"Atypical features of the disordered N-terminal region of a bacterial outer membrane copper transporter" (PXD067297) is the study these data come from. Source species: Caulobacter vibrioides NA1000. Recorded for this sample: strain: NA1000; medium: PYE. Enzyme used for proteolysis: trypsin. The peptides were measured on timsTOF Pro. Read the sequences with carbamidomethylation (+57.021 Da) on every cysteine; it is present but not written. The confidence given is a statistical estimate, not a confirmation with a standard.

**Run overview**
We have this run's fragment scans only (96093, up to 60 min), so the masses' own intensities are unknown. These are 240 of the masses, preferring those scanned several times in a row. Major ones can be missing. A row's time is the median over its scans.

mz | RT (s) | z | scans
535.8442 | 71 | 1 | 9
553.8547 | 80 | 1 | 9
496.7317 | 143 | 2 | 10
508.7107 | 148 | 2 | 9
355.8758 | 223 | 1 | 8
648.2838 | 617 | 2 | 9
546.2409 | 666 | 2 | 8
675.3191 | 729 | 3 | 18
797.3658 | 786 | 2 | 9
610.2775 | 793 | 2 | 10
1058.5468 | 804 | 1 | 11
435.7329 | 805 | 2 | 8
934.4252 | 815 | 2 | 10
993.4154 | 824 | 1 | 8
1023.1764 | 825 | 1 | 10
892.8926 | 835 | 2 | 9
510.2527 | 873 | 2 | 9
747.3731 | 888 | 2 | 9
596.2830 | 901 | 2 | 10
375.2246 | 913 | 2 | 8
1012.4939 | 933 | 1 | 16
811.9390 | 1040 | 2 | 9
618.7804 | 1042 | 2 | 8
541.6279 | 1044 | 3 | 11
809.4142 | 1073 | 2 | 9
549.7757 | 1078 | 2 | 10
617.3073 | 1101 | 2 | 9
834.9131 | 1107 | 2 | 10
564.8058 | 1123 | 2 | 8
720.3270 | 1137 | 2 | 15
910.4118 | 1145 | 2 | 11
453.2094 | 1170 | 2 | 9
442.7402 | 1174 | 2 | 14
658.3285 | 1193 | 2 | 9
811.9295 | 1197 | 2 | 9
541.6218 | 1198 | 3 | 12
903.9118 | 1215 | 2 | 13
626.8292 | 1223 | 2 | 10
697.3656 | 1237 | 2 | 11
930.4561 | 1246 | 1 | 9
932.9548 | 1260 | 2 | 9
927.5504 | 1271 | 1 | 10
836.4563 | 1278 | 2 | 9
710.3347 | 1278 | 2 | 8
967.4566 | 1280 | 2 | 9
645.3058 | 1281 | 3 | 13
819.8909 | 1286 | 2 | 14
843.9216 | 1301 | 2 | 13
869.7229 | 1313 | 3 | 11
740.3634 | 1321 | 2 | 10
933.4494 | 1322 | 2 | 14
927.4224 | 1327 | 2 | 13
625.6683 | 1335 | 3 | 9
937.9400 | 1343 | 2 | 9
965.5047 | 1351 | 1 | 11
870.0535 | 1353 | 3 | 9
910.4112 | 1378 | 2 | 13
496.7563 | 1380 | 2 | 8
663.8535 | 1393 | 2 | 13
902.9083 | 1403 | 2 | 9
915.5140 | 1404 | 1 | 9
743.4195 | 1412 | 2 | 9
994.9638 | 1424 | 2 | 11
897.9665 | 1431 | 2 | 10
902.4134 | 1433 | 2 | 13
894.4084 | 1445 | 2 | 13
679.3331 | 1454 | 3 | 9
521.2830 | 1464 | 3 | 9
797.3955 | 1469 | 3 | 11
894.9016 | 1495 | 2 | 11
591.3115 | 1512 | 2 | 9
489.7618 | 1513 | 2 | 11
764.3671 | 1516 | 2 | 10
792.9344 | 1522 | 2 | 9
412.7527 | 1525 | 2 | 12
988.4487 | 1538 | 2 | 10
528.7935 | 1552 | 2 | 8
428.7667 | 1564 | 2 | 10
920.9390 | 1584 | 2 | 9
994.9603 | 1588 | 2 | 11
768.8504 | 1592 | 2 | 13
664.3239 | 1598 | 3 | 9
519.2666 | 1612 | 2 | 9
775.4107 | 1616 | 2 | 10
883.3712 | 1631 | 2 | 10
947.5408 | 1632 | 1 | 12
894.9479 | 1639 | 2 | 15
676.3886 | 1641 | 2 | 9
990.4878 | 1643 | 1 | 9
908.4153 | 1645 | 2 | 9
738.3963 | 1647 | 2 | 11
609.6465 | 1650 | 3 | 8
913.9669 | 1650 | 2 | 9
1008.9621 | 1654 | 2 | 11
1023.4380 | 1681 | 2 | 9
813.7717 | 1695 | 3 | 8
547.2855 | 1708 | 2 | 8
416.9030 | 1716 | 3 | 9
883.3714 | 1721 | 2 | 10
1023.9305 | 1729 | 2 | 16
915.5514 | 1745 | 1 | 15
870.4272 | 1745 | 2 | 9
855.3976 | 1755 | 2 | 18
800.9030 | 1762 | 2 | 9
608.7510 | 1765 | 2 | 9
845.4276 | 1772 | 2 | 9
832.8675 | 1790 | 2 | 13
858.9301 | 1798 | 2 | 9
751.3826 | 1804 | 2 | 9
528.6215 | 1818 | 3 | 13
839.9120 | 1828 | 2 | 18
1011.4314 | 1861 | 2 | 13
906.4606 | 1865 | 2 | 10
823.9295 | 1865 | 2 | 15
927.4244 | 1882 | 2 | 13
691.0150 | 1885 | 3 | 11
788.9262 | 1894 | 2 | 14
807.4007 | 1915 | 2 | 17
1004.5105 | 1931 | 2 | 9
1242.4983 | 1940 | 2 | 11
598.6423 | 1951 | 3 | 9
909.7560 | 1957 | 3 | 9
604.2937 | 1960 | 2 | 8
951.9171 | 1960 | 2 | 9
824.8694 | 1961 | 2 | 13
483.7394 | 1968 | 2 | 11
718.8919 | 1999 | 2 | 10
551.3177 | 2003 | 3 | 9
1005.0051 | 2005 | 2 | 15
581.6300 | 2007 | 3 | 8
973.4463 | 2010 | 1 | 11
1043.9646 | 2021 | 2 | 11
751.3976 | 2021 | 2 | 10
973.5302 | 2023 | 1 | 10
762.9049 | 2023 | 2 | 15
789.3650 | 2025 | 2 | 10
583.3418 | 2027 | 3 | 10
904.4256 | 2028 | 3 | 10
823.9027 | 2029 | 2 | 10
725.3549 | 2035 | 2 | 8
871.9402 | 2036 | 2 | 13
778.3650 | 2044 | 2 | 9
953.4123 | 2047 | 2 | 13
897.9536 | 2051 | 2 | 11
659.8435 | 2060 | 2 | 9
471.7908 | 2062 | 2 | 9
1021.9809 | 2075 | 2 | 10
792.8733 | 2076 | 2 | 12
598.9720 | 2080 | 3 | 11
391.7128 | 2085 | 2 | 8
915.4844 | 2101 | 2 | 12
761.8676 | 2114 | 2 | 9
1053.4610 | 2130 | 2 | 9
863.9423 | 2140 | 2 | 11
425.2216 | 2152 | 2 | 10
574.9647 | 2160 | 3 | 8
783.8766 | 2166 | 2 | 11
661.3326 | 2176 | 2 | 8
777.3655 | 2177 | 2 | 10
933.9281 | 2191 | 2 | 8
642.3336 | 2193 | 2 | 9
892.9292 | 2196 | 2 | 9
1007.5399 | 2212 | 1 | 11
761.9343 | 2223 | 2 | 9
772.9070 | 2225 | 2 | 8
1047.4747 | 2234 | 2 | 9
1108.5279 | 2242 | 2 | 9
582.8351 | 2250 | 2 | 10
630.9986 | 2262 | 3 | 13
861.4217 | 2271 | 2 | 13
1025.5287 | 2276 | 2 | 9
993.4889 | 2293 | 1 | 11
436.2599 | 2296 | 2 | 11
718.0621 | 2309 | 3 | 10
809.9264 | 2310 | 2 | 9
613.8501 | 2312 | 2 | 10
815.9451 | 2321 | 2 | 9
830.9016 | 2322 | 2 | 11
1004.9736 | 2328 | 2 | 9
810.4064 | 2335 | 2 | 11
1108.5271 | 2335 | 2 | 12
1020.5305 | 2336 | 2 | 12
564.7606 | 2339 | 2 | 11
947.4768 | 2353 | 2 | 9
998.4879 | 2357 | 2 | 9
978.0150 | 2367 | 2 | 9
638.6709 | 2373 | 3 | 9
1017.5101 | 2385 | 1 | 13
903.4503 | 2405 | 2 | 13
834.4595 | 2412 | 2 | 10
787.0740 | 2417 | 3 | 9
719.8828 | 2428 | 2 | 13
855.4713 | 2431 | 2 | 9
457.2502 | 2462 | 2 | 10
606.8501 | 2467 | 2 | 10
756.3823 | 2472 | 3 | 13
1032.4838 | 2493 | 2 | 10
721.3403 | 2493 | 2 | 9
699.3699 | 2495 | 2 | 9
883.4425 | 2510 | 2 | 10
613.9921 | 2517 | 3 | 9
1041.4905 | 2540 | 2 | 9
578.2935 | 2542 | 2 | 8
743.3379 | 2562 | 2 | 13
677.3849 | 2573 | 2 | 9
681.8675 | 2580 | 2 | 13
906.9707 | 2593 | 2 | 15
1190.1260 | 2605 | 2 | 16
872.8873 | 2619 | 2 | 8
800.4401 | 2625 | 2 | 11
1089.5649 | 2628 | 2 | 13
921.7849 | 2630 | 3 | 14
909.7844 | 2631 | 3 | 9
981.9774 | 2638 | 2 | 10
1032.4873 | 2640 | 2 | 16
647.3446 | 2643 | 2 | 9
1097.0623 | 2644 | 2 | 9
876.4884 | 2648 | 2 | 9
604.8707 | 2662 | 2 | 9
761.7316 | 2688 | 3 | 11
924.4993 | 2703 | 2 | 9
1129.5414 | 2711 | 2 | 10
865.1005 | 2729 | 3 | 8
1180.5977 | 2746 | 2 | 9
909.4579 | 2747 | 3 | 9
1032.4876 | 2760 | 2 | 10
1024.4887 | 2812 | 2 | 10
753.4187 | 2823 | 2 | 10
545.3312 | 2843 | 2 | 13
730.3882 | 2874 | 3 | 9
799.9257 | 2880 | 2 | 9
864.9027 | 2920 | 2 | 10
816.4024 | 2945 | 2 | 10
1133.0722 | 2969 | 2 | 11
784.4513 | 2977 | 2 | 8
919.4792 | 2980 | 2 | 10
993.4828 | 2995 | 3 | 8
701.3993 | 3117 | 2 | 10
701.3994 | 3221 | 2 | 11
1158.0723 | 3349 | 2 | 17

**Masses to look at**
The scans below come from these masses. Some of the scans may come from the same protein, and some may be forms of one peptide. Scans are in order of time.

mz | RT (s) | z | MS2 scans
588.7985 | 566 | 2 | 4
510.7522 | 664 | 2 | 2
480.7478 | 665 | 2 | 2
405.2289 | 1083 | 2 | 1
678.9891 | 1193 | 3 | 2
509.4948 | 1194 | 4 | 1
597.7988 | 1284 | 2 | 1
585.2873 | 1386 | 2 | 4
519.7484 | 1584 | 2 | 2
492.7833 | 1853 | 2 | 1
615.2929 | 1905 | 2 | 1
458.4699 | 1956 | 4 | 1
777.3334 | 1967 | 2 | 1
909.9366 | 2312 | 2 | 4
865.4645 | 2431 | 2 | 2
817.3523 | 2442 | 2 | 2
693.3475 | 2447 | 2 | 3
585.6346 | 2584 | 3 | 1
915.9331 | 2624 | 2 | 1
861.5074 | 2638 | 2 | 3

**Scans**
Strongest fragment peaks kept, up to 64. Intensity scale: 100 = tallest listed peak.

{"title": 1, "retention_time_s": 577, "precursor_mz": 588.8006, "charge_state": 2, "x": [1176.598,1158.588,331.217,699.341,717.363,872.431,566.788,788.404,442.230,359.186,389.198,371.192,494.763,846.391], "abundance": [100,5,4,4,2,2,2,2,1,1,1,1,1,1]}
Suggested sequence: STVTAPSSDRR (prob. 90%)
Protein: Chemotaxis protein methyltransferase (CCNA_00444, A0A0H3C6W0)
Interpreted peaks: y2 at 331.217, y6++ at 359.186, b4-H2O at 371.192, b4 at 389.198, b5-H2O at 442.230, y9++ at 494.763, y6-H2O at 699.341, y6 at 717.363, y7 at 788.404, b9 at 846.391, y8-NH3 at 872.431, parent at 1176.598

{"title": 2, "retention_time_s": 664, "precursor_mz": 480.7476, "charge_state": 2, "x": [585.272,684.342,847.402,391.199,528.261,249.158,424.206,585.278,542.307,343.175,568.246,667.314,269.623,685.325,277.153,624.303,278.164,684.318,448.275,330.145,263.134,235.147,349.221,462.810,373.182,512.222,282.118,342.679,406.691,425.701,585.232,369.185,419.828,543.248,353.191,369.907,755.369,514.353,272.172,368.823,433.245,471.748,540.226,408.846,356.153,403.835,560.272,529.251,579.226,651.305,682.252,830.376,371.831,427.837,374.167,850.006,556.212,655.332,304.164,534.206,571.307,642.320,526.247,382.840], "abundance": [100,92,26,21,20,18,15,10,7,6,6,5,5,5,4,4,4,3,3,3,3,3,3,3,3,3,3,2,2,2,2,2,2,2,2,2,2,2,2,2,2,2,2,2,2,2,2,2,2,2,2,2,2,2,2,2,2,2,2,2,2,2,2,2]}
Suggested sequence: LYVGHSER (prob. 99%)
Protein: Chemotaxis protein methyltransferase (CCNA_00444, A0A0H3C6W0)
Interpreted peaks: a2 at 249.158, b2 at 277.153, int GHS at 282.118, y2 at 304.164, y6++ at 342.679, y3-H2O at 373.182, y3-NH3 at 374.167, y3 at 391.199, y7++ at 424.206, b4 at 433.245, parent-H2O++ at 471.748, y4 at 528.261, y5-NH3 at 568.246, y5 at 585.272, y6-NH3 at 667.314, y6 at 684.342, y7-NH3 at 830.376, y7 at 847.402

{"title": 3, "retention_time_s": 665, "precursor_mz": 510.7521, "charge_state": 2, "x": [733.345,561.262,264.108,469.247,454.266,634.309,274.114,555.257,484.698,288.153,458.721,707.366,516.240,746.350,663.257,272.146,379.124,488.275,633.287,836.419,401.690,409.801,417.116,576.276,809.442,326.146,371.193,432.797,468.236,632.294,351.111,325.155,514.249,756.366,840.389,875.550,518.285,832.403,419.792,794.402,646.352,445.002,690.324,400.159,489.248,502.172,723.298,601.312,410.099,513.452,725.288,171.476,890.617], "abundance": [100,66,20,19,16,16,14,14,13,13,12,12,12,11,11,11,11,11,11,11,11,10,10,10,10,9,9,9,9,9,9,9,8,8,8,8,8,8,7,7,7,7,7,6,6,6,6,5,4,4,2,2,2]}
Suggested sequence: STVTAPSSDR (prob. 90%)
Protein: Chemotaxis protein methyltransferase (CCNA_00444, A0A0H3C6W0)
Interpreted peaks: b3 at 288.153, b4-H2O at 371.193, y9-NH3++ at 458.721, y5 at 561.262, y6 at 632.294, y7 at 733.345, y8 at 832.403

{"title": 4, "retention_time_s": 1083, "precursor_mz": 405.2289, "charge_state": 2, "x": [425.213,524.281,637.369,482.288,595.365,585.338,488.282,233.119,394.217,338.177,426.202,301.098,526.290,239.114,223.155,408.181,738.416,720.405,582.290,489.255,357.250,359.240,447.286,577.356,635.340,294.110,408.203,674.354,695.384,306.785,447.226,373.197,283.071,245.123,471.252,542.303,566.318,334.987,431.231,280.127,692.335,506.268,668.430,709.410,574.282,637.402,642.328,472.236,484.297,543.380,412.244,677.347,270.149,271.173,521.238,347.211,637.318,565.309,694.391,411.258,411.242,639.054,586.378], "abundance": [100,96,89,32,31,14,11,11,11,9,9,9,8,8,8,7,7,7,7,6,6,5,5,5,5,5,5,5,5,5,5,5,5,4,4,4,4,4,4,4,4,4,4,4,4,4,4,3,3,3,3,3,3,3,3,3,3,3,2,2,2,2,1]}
Suggested sequence: ATLVYSR (prob. 99%)
Protein: Chemotaxis protein methyltransferase (CCNA_00444, A0A0H3C6W0)
Interpreted peaks: y2-NH3 at 245.123, y3-NH3 at 408.181, y3 at 425.213, y4-H2O at 506.268, y4 at 524.281, b6 at 635.340, y5 at 637.369, y6-H2O at 720.405, y6 at 738.416

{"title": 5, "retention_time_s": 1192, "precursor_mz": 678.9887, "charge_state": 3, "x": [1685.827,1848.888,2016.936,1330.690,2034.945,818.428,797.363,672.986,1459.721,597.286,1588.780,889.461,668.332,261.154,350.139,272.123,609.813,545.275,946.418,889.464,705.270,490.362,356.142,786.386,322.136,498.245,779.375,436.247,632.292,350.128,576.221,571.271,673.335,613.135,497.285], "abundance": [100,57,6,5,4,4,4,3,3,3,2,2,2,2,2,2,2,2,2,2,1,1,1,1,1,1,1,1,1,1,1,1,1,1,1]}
Suggested sequence: GEYPEEIQAEAPSHHVNK (prob. 99%)
Protein: Uncharacterized protein (CCNA_00111, A0A0H3C3T1)
Interpreted peaks: y2 at 261.154, int AEA at 272.123, a3 at 322.136, b3 at 350.139, y4 at 497.285, y10++ at 545.275, b5 at 576.221, int PEEIQ at 597.286, parent-H2O+++ at 672.986, b6 at 705.270, y14-NH3++ at 786.386, y7 at 818.428, y8 at 889.464, b8 at 946.418, y12 at 1330.690, y13 at 1459.721, y14 at 1588.780, y15 at 1685.827, y16 at 1848.888, parent at 2034.945

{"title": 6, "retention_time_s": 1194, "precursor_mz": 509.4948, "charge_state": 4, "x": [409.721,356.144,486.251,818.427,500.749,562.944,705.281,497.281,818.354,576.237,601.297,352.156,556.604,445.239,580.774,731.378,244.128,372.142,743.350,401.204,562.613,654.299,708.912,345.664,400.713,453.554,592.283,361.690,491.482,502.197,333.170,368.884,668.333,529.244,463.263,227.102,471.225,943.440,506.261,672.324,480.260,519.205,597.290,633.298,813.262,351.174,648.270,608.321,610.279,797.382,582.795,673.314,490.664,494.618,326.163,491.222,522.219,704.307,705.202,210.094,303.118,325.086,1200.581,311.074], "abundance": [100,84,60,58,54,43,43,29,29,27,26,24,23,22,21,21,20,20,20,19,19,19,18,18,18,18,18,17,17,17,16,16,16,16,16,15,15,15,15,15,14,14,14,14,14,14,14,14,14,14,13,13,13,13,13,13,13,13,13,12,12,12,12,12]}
Same neutral mass as scan 5, at another charge and at about the same time. Shared peaks include scan 5's b6, y4 and y7.
Suggested sequence: GEYPEEIQAEAPSHHVNK (prob. 90%)
Protein: Uncharacterized protein (CCNA_00111, A0A0H3C3T1)
Interpreted peaks: y2-NH3 at 244.128, y7-H2O++ at 400.713, y7-NH3++ at 401.204, y7++ at 409.721, y8++ at 445.239, y4-NH3 at 480.260, y4 at 497.281, y9-H2O++ at 500.749, y15+++ at 562.613, b5 at 576.237, b16+++ at 592.283, int PEEIQ at 597.290, int PEEIQA at 668.333, int PSHHVN at 672.324, b6 at 705.281, b7 at 818.354, y7 at 818.427, y11-NH3 at 1200.581

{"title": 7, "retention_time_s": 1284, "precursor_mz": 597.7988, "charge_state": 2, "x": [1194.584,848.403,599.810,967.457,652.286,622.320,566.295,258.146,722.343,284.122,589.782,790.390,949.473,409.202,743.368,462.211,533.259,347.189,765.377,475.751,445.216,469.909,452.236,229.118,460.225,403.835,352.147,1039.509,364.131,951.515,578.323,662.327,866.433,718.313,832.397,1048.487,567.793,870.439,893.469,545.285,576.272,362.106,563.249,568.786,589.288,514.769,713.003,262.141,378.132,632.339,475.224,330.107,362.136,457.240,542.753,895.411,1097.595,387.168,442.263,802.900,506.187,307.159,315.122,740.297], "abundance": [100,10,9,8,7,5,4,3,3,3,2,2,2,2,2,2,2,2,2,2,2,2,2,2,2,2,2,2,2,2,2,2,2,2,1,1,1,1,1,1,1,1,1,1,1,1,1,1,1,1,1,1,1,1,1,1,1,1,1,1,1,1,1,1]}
Suggested sequence: RQYDVWAEK (prob. 90%)
Protein: Uncharacterized protein (CCNA_00111, A0A0H3C3T1)
Interpreted peaks: y2-H2O at 258.146, y3 at 347.189, b7++ at 460.225, b4 at 563.249, parent-NH3++ at 589.288, y5 at 632.339, b5 at 662.327, b6 at 848.403, b8 at 1048.487, parent at 1194.584

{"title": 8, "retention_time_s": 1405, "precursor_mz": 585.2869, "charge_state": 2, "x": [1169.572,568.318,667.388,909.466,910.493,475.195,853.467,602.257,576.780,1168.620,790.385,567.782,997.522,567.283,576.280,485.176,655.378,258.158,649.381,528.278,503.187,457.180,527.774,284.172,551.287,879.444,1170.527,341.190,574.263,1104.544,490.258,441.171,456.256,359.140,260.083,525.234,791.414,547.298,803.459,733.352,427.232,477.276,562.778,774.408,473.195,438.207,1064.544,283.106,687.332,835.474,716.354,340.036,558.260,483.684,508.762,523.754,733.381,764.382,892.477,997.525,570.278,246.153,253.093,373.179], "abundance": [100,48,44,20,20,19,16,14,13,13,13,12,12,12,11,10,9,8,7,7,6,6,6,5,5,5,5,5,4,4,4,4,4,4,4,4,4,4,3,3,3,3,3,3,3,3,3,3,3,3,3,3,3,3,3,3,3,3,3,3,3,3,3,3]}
Suggested sequence: DGSGWVLNGHK (prob. 99%)
Protein: Acyl-CoA dehydrogenase, short-chain specific (CCNA_01369, A0A0H3C7X5)
Interpreted peaks: b3 at 260.083, y2 at 284.172, y3 at 341.190, y7++ at 427.232, y4-NH3 at 438.207, a5 at 475.195, b5-H2O at 485.176, y9-H2O++ at 490.258, b5 at 503.187, y10++ at 527.774, y10++ isotope at 528.278, y5-NH3 at 551.287, y5 at 568.318, a6 at 574.263, parent-H2O++ at 576.280, parent-NH3++ at 576.780, b6 at 602.257, y6 at 667.388, y7 at 853.467, y8 at 910.493, y9 at 997.522, parent at 1169.572

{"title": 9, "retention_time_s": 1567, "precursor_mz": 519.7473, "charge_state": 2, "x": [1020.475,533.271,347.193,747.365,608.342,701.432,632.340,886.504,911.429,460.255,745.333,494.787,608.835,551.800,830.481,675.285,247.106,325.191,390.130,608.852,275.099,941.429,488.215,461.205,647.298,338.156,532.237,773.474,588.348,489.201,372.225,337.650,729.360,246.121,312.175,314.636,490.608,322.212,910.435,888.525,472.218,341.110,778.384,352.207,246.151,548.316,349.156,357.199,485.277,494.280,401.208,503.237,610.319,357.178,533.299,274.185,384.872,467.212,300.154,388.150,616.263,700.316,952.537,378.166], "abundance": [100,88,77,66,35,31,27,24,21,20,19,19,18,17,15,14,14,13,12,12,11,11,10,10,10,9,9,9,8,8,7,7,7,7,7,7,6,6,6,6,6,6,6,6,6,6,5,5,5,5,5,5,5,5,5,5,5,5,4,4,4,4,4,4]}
Suggested sequence: QYDVWAEK (prob. 99%)
Protein: Uncharacterized protein (CCNA_00111, A0A0H3C3T1)
Interpreted peaks: b2-NH3 at 275.099, y3 at 347.193, int YDV at 378.166, b3-NH3 at 390.130, int DVWA at 472.218, b4-H2O at 488.215, b4-NH3 at 489.201, y4 at 533.271, y5 at 632.340, y6-H2O at 729.360, b6-H2O at 745.333, y6 at 747.365, y7 at 910.435

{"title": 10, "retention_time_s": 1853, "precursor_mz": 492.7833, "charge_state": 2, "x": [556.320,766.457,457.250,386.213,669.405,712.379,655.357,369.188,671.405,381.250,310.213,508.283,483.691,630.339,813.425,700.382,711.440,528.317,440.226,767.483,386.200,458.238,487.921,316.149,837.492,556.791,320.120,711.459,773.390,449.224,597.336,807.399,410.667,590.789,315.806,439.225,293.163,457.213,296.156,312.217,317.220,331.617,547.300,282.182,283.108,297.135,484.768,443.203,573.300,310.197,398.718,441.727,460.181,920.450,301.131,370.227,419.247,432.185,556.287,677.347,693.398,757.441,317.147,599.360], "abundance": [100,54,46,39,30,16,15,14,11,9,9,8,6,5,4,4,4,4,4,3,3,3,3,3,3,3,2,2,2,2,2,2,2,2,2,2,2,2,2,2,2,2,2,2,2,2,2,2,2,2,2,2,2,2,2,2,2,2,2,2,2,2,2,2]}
Suggested sequence: FAPLVAPGGR (prob. 99%)
Protein: Chemotaxis protein methyltransferase (CCNA_00444, A0A0H3C6W0)
Interpreted peaks: int APL at 282.182, int PLV at 310.213, y4-NH3 at 369.188, int APLV at 381.250, y4 at 386.213, y9++ at 419.247, y5-NH3 at 440.226, y5 at 457.250, b5 at 528.317, y6 at 556.320, b6 at 599.360, y7 at 669.405, y8 at 766.457, y9 at 837.492

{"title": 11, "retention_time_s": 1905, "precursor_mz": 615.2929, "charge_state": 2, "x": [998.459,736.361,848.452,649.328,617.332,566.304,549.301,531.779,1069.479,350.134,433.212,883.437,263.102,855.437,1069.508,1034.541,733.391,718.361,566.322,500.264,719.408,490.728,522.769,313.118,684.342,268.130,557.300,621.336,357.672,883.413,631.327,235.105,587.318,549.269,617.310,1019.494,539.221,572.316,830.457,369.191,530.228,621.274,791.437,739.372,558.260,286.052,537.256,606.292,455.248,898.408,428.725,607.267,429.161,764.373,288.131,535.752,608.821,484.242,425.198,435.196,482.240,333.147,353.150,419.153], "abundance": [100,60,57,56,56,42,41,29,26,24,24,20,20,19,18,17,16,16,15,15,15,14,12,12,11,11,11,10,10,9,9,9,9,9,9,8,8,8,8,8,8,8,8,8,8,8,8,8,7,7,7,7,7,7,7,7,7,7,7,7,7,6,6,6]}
Suggested sequence: RYESLSFDAAA (prob. 98%)
Protein: Acyl-CoA dehydrogenase, short-chain specific (CCNA_01369, A0A0H3C7X5)
Interpreted peaks: int SFD at 350.134, b7-H2O++ at 433.212, b8-H2O++ at 490.728, parent-H2O++ at 606.292, a5 at 621.336, b5-H2O at 631.327, b5 at 649.328, b6-H2O at 718.361, b6 at 736.361, a7 at 855.437, b7 at 883.437, b8 at 998.459, b9 at 1069.508

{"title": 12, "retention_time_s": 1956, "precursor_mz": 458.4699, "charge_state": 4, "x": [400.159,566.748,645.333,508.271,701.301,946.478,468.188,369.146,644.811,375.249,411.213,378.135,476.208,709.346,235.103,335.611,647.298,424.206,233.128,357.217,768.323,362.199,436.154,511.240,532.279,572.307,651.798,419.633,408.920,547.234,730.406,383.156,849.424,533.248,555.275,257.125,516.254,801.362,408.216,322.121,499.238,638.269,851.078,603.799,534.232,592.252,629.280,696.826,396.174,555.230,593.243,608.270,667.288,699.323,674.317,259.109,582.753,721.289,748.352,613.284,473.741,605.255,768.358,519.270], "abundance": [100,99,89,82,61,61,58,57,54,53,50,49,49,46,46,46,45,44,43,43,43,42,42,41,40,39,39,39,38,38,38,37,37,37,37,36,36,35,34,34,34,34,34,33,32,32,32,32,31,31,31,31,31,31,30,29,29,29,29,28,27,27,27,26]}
Suggested sequence: FQPDHPYPGFHDFVK (prob. 90%)
Protein: Uncharacterized protein (CCNA_00111, A0A0H3C3T1)
Interpreted peaks: b2-NH3 at 259.109, y8++ at 473.741, y4 at 508.271, y9++ at 555.275, y10++ at 603.799, y5 at 645.333, y7 at 849.424, y8 at 946.478

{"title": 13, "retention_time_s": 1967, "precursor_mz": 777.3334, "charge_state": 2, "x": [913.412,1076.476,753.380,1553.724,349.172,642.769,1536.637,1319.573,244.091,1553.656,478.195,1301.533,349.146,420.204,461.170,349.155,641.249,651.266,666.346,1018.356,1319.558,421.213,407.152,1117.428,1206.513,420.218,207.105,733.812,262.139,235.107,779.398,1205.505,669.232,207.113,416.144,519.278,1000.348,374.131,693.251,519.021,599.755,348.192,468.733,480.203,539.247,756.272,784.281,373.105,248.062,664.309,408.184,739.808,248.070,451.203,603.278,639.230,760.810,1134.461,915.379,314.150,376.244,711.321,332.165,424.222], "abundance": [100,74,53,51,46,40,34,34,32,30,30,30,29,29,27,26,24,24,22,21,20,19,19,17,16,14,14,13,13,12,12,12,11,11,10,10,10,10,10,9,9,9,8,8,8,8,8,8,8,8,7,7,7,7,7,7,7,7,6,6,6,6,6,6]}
Suggested sequence: SFNEYCSFVASDK (prob. 99%)
Protein: Chemotaxis protein methyltransferase (CCNA_00444, A0A0H3C6W0)
Interpreted peaks: a2 at 207.113, b2 at 235.107, int NE at 244.091, int CS at 248.070, y2 at 262.139, b3 at 349.155, y3 at 349.172, y4 at 420.204, b4-NH3 at 461.170, b4 at 478.195, y5 at 519.278, b5 at 641.249, y11-H2O++ at 651.266, y6 at 666.346, y12++ at 733.812, y7 at 753.380, y8 at 913.412, b8-NH3 at 1018.356, y9 at 1076.476, b9-NH3 at 1117.428, b9 at 1134.461, b10 at 1205.505, b10 isotope at 1206.513, y11-H2O at 1301.533, y11 at 1319.558, parent at 1553.656

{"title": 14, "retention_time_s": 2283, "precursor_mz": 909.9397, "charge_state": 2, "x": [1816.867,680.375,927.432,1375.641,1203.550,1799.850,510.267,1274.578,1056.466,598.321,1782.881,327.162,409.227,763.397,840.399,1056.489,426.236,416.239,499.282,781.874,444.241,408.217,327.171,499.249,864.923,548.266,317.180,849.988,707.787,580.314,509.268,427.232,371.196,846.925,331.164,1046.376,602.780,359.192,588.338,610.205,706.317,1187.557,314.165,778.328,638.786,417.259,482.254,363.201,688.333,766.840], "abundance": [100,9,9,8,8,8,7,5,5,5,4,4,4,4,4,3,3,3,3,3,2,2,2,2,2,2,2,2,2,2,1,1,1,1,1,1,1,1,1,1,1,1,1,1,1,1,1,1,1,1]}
Suggested sequence: VGTSVTAFESCGLTAYR (prob. 99%)
Protein: Chemotaxis protein methyltransferase (CCNA_00444, A0A0H3C6W0)
Interpreted peaks: b4-H2O at 327.162, int SVTA at 359.192, y3 at 409.227, b5-H2O at 426.236, b5 at 444.241, y4 at 510.267, b7-H2O at 598.321, y6 at 680.375, y12++ at 688.333, b8 at 763.397, y7 at 840.399, y8 at 927.432, y9 at 1056.489, y10 at 1203.550, y11 at 1274.578, y12 at 1375.641

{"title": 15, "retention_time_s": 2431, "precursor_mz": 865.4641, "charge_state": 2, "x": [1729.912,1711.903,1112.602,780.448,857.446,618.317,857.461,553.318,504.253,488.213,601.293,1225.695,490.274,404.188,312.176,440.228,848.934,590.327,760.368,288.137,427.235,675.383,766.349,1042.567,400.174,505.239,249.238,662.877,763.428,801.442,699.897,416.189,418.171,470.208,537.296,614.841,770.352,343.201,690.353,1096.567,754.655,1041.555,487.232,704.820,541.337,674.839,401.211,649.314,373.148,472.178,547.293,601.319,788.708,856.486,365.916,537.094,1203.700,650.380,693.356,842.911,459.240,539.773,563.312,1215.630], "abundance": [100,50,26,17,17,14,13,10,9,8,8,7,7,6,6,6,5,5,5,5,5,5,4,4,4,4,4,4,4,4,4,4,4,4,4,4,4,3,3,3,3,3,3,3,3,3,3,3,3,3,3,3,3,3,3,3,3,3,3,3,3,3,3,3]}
Suggested sequence: QFGTAIANFQVLQHR (prob. 99%)
Protein: Acyl-CoA dehydrogenase, short-chain specific (CCNA_01369, A0A0H3C7X5)
Interpreted peaks: y2 at 312.176, b4-H2O at 416.189, y3 at 440.228, b5-H2O at 487.232, b5-NH3 at 488.213, b5 at 505.239, y4 at 553.318, a6 at 590.327, b6-NH3 at 601.293, b6 at 618.317, y6-NH3 at 763.428, y6 at 780.448, y14++ at 801.442, y8 at 1041.555, y9 at 1112.602, y10 at 1225.695, parent at 1729.912

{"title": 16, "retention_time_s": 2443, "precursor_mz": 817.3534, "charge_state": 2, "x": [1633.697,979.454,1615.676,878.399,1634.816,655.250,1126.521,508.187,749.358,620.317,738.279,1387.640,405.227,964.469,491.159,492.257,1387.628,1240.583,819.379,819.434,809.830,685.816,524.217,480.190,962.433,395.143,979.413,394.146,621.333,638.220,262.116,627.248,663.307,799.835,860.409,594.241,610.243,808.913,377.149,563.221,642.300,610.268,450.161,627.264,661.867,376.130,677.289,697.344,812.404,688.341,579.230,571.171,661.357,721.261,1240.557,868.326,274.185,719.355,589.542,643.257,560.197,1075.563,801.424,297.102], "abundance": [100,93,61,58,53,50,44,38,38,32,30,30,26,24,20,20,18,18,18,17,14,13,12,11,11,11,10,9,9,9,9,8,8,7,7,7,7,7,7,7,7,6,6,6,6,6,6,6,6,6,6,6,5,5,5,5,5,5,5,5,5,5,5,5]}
Suggested sequence: MDFNFTEEQSMVR (prob. 99%)
Protein: Acyl-CoA dehydrogenase, short-chain specific (CCNA_01369, A0A0H3C7X5)
Interpreted peaks: int FN at 262.116, y2 at 274.185, b3-H2O at 376.130, b3 at 394.146, y3 at 405.227, a4 at 480.190, b4-NH3 at 491.159, y4 at 492.257, b4 at 508.187, int DFNF at 524.217, y5 at 620.317, b5-NH3 at 638.220, b5 at 655.250, y11-NH3++ at 685.816, b6-H2O at 738.279, y6 at 749.358, b7-NH3 at 868.326, y7 at 878.399, y8-NH3 at 962.433, y8 at 979.454, y9 at 1126.521, y10 at 1240.557, y11 at 1387.628, parent at 1633.697

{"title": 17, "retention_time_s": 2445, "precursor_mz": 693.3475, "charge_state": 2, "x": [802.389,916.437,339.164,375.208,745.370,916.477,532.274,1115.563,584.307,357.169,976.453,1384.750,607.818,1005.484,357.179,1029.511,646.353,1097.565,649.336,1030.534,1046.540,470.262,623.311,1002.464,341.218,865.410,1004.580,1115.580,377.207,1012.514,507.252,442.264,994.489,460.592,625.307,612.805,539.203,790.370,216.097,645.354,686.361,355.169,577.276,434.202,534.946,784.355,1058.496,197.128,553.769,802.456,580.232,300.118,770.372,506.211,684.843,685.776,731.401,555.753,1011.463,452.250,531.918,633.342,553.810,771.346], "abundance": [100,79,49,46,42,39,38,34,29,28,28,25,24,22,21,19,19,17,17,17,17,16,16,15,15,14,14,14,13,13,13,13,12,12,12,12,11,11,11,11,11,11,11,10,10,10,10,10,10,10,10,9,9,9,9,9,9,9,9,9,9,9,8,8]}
Suggested sequence: ELNLNGPSWPMK (prob. 90%)
Protein: Chemotaxis protein methyltransferase (CCNA_00444, A0A0H3C6W0)
Interpreted peaks: b3-H2O at 339.164, int LNL at 341.218, b3 at 357.179, y3 at 375.208, a4 at 442.264, b4-H2O at 452.250, b4 at 470.262, b5 at 584.307, b6-H2O at 623.311, parent-NH3++ at 684.843, y6 at 745.370, y7 at 802.389, y8 at 916.437, y9 at 1029.511

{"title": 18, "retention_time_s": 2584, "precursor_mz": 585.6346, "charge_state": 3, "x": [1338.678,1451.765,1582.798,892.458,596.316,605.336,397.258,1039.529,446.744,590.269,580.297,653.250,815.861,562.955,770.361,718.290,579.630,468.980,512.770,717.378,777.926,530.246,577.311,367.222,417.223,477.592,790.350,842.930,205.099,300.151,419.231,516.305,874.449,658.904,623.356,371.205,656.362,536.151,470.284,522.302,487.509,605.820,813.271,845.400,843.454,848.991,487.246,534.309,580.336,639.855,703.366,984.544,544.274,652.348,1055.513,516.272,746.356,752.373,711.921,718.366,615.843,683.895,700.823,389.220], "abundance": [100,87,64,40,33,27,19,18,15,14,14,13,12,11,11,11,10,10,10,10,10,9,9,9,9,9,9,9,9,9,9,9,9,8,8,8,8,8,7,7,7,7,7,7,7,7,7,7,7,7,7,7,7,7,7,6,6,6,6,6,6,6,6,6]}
Suggested sequence: ATMIEGLFGSVDHHLK (prob. 90%)
Protein: Acyl-CoA dehydrogenase, short-chain specific (CCNA_01369, A0A0H3C7X5)
Interpreted peaks: a4 at 389.220, y3 at 397.258, b4 at 417.223, y8++ at 446.744, y4-H2O at 516.305, y4 at 534.309, parent-H2O+++ at 579.630, y11-H2O++ at 596.316, y13-H2O++ at 717.378, y8-H2O at 874.449, y8 at 892.458, y9 at 1039.529, y12 at 1338.678, y13 at 1451.765, y14 at 1582.798

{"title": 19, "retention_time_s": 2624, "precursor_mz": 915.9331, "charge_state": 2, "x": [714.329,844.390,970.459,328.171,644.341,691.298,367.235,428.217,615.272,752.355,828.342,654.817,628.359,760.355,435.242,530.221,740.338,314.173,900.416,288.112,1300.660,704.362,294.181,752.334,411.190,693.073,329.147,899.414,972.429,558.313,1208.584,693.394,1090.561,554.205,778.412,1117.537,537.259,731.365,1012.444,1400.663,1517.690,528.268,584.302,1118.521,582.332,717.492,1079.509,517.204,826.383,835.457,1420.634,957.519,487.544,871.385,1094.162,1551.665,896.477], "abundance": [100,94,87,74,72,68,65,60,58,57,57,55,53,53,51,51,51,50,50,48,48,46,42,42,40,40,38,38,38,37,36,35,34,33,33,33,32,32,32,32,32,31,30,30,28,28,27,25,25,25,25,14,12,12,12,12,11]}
Suggested sequence: EAIVDGEFAFTNQDFK (prob. 99%)
Protein: Chemotaxis protein methyltransferase (CCNA_00444, A0A0H3C6W0)
Interpreted peaks: y2 at 294.181, b3 at 314.173, b5 at 528.268, y4 at 537.259, y10-NH3++ at 615.272, b7 at 714.329, y6 at 752.355, y7 at 899.414, y8 at 970.459, b10 at 1079.509, y9 at 1117.537, y13 at 1517.690

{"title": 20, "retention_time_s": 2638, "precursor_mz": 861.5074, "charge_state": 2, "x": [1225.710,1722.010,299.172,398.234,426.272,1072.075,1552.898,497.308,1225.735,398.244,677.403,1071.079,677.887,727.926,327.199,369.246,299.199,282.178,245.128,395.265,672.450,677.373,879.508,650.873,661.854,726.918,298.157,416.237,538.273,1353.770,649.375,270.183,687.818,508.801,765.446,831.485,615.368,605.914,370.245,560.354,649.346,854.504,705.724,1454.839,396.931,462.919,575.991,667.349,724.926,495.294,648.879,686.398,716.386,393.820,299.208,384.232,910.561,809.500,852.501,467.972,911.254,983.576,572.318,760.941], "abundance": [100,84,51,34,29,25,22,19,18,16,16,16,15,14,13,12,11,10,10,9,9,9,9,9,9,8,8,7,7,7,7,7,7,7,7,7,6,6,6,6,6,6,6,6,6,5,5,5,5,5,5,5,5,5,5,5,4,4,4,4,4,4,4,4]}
Suggested sequence: AVVVGAPFATHLIVTAR (prob. 90%)
Protein: Acyl-CoA dehydrogenase, short-chain specific (CCNA_01369, A0A0H3C7X5)
Interpreted peaks: b3 at 270.183, b4 at 369.246, b5 at 426.272, b6 at 497.308, y12++ at 648.879, y12++ isotope at 649.375, y6 at 672.450, y13++ at 677.373, y14++ at 726.918, b16-H2O++ at 765.446, y7 at 809.500, parent-H2O++ at 852.501, y8 at 910.561, y11 at 1225.710, y13 at 1353.770, parent at 1722.010

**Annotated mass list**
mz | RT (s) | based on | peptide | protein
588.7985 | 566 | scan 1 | STVTAPSSDRR | Chemotaxis protein methyltransferase (A0A0H3C6W0)
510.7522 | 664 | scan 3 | STVTAPSSDR | Chemotaxis protein methyltransferase (A0A0H3C6W0)
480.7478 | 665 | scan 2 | LYVGHSER | Chemotaxis protein methyltransferase (A0A0H3C6W0)
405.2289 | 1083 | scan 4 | ATLVYSR | Chemotaxis protein methyltransferase (A0A0H3C6W0)
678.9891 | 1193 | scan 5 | GEYPEEIQAEAPSHHVNK | Uncharacterized protein (A0A0H3C3T1)
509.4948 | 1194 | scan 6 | GEYPEEIQAEAPSHHVNK | Uncharacterized protein (A0A0H3C3T1)
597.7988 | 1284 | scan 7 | RQYDVWAEK | Uncharacterized protein (A0A0H3C3T1)
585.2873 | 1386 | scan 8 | DGSGWVLNGHK | Acyl-CoA dehydrogenase, short-chain specific (A0A0H3C7X5)
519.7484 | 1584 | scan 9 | QYDVWAEK | Uncharacterized protein (A0A0H3C3T1)
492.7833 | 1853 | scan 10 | FAPLVAPGGR | Chemotaxis protein methyltransferase (A0A0H3C6W0)
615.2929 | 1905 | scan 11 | RYESLSFDAAA | Acyl-CoA dehydrogenase, short-chain specific (A0A0H3C7X5)
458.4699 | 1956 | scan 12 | FQPDHPYPGFHDFVK | Uncharacterized protein (A0A0H3C3T1)
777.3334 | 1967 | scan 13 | SFNEYCSFVASDK | Chemotaxis protein methyltransferase (A0A0H3C6W0)
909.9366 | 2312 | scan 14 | VGTSVTAFESCGLTAYR | Chemotaxis protein methyltransferase (A0A0H3C6W0)
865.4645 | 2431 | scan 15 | QFGTAIANFQVLQHR | Acyl-CoA dehydrogenase, short-chain specific (A0A0H3C7X5)
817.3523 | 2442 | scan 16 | MDFNFTEEQSMVR | Acyl-CoA dehydrogenase, short-chain specific (A0A0H3C7X5)
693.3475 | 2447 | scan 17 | ELNLNGPSWPMK | Chemotaxis protein methyltransferase (A0A0H3C6W0)
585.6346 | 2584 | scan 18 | ATMIEGLFGSVDHHLK | Acyl-CoA dehydrogenase, short-chain specific (A0A0H3C7X5)
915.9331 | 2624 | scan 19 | EAIVDGEFAFTNQDFK | Chemotaxis protein methyltransferase (A0A0H3C6W0)
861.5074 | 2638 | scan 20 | AVVVGAPFATHLIVTAR | Acyl-CoA dehydrogenase, short-chain specific (A0A0H3C7X5)

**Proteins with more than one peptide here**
- Scans 1, 2, 3, 4, 10, 13, 14, 17 and 19: 9 peptides of Chemotaxis protein methyltransferase (CCNA_00444, A0A0H3C6W0). These scans cover residues 2-28, 47-53, 65-77, 217-228 and 255-289 of its 293 residues.
- Scans 5, 6, 7, 9 and 12: 4 peptides of Uncharacterized protein (CCNA_00111, A0A0H3C3T1). These scans cover residues 70-84, 186-194 and 221-238 of its 248 residues.
- Scans 8, 11, 15, 16, 18 and 20: 6 peptides of Acyl-CoA dehydrogenase, short-chain specific (CCNA_01369, A0A0H3C7X5). These scans cover residues 1-13, 144-171, 266-280 and 353-379 of its 379 residues.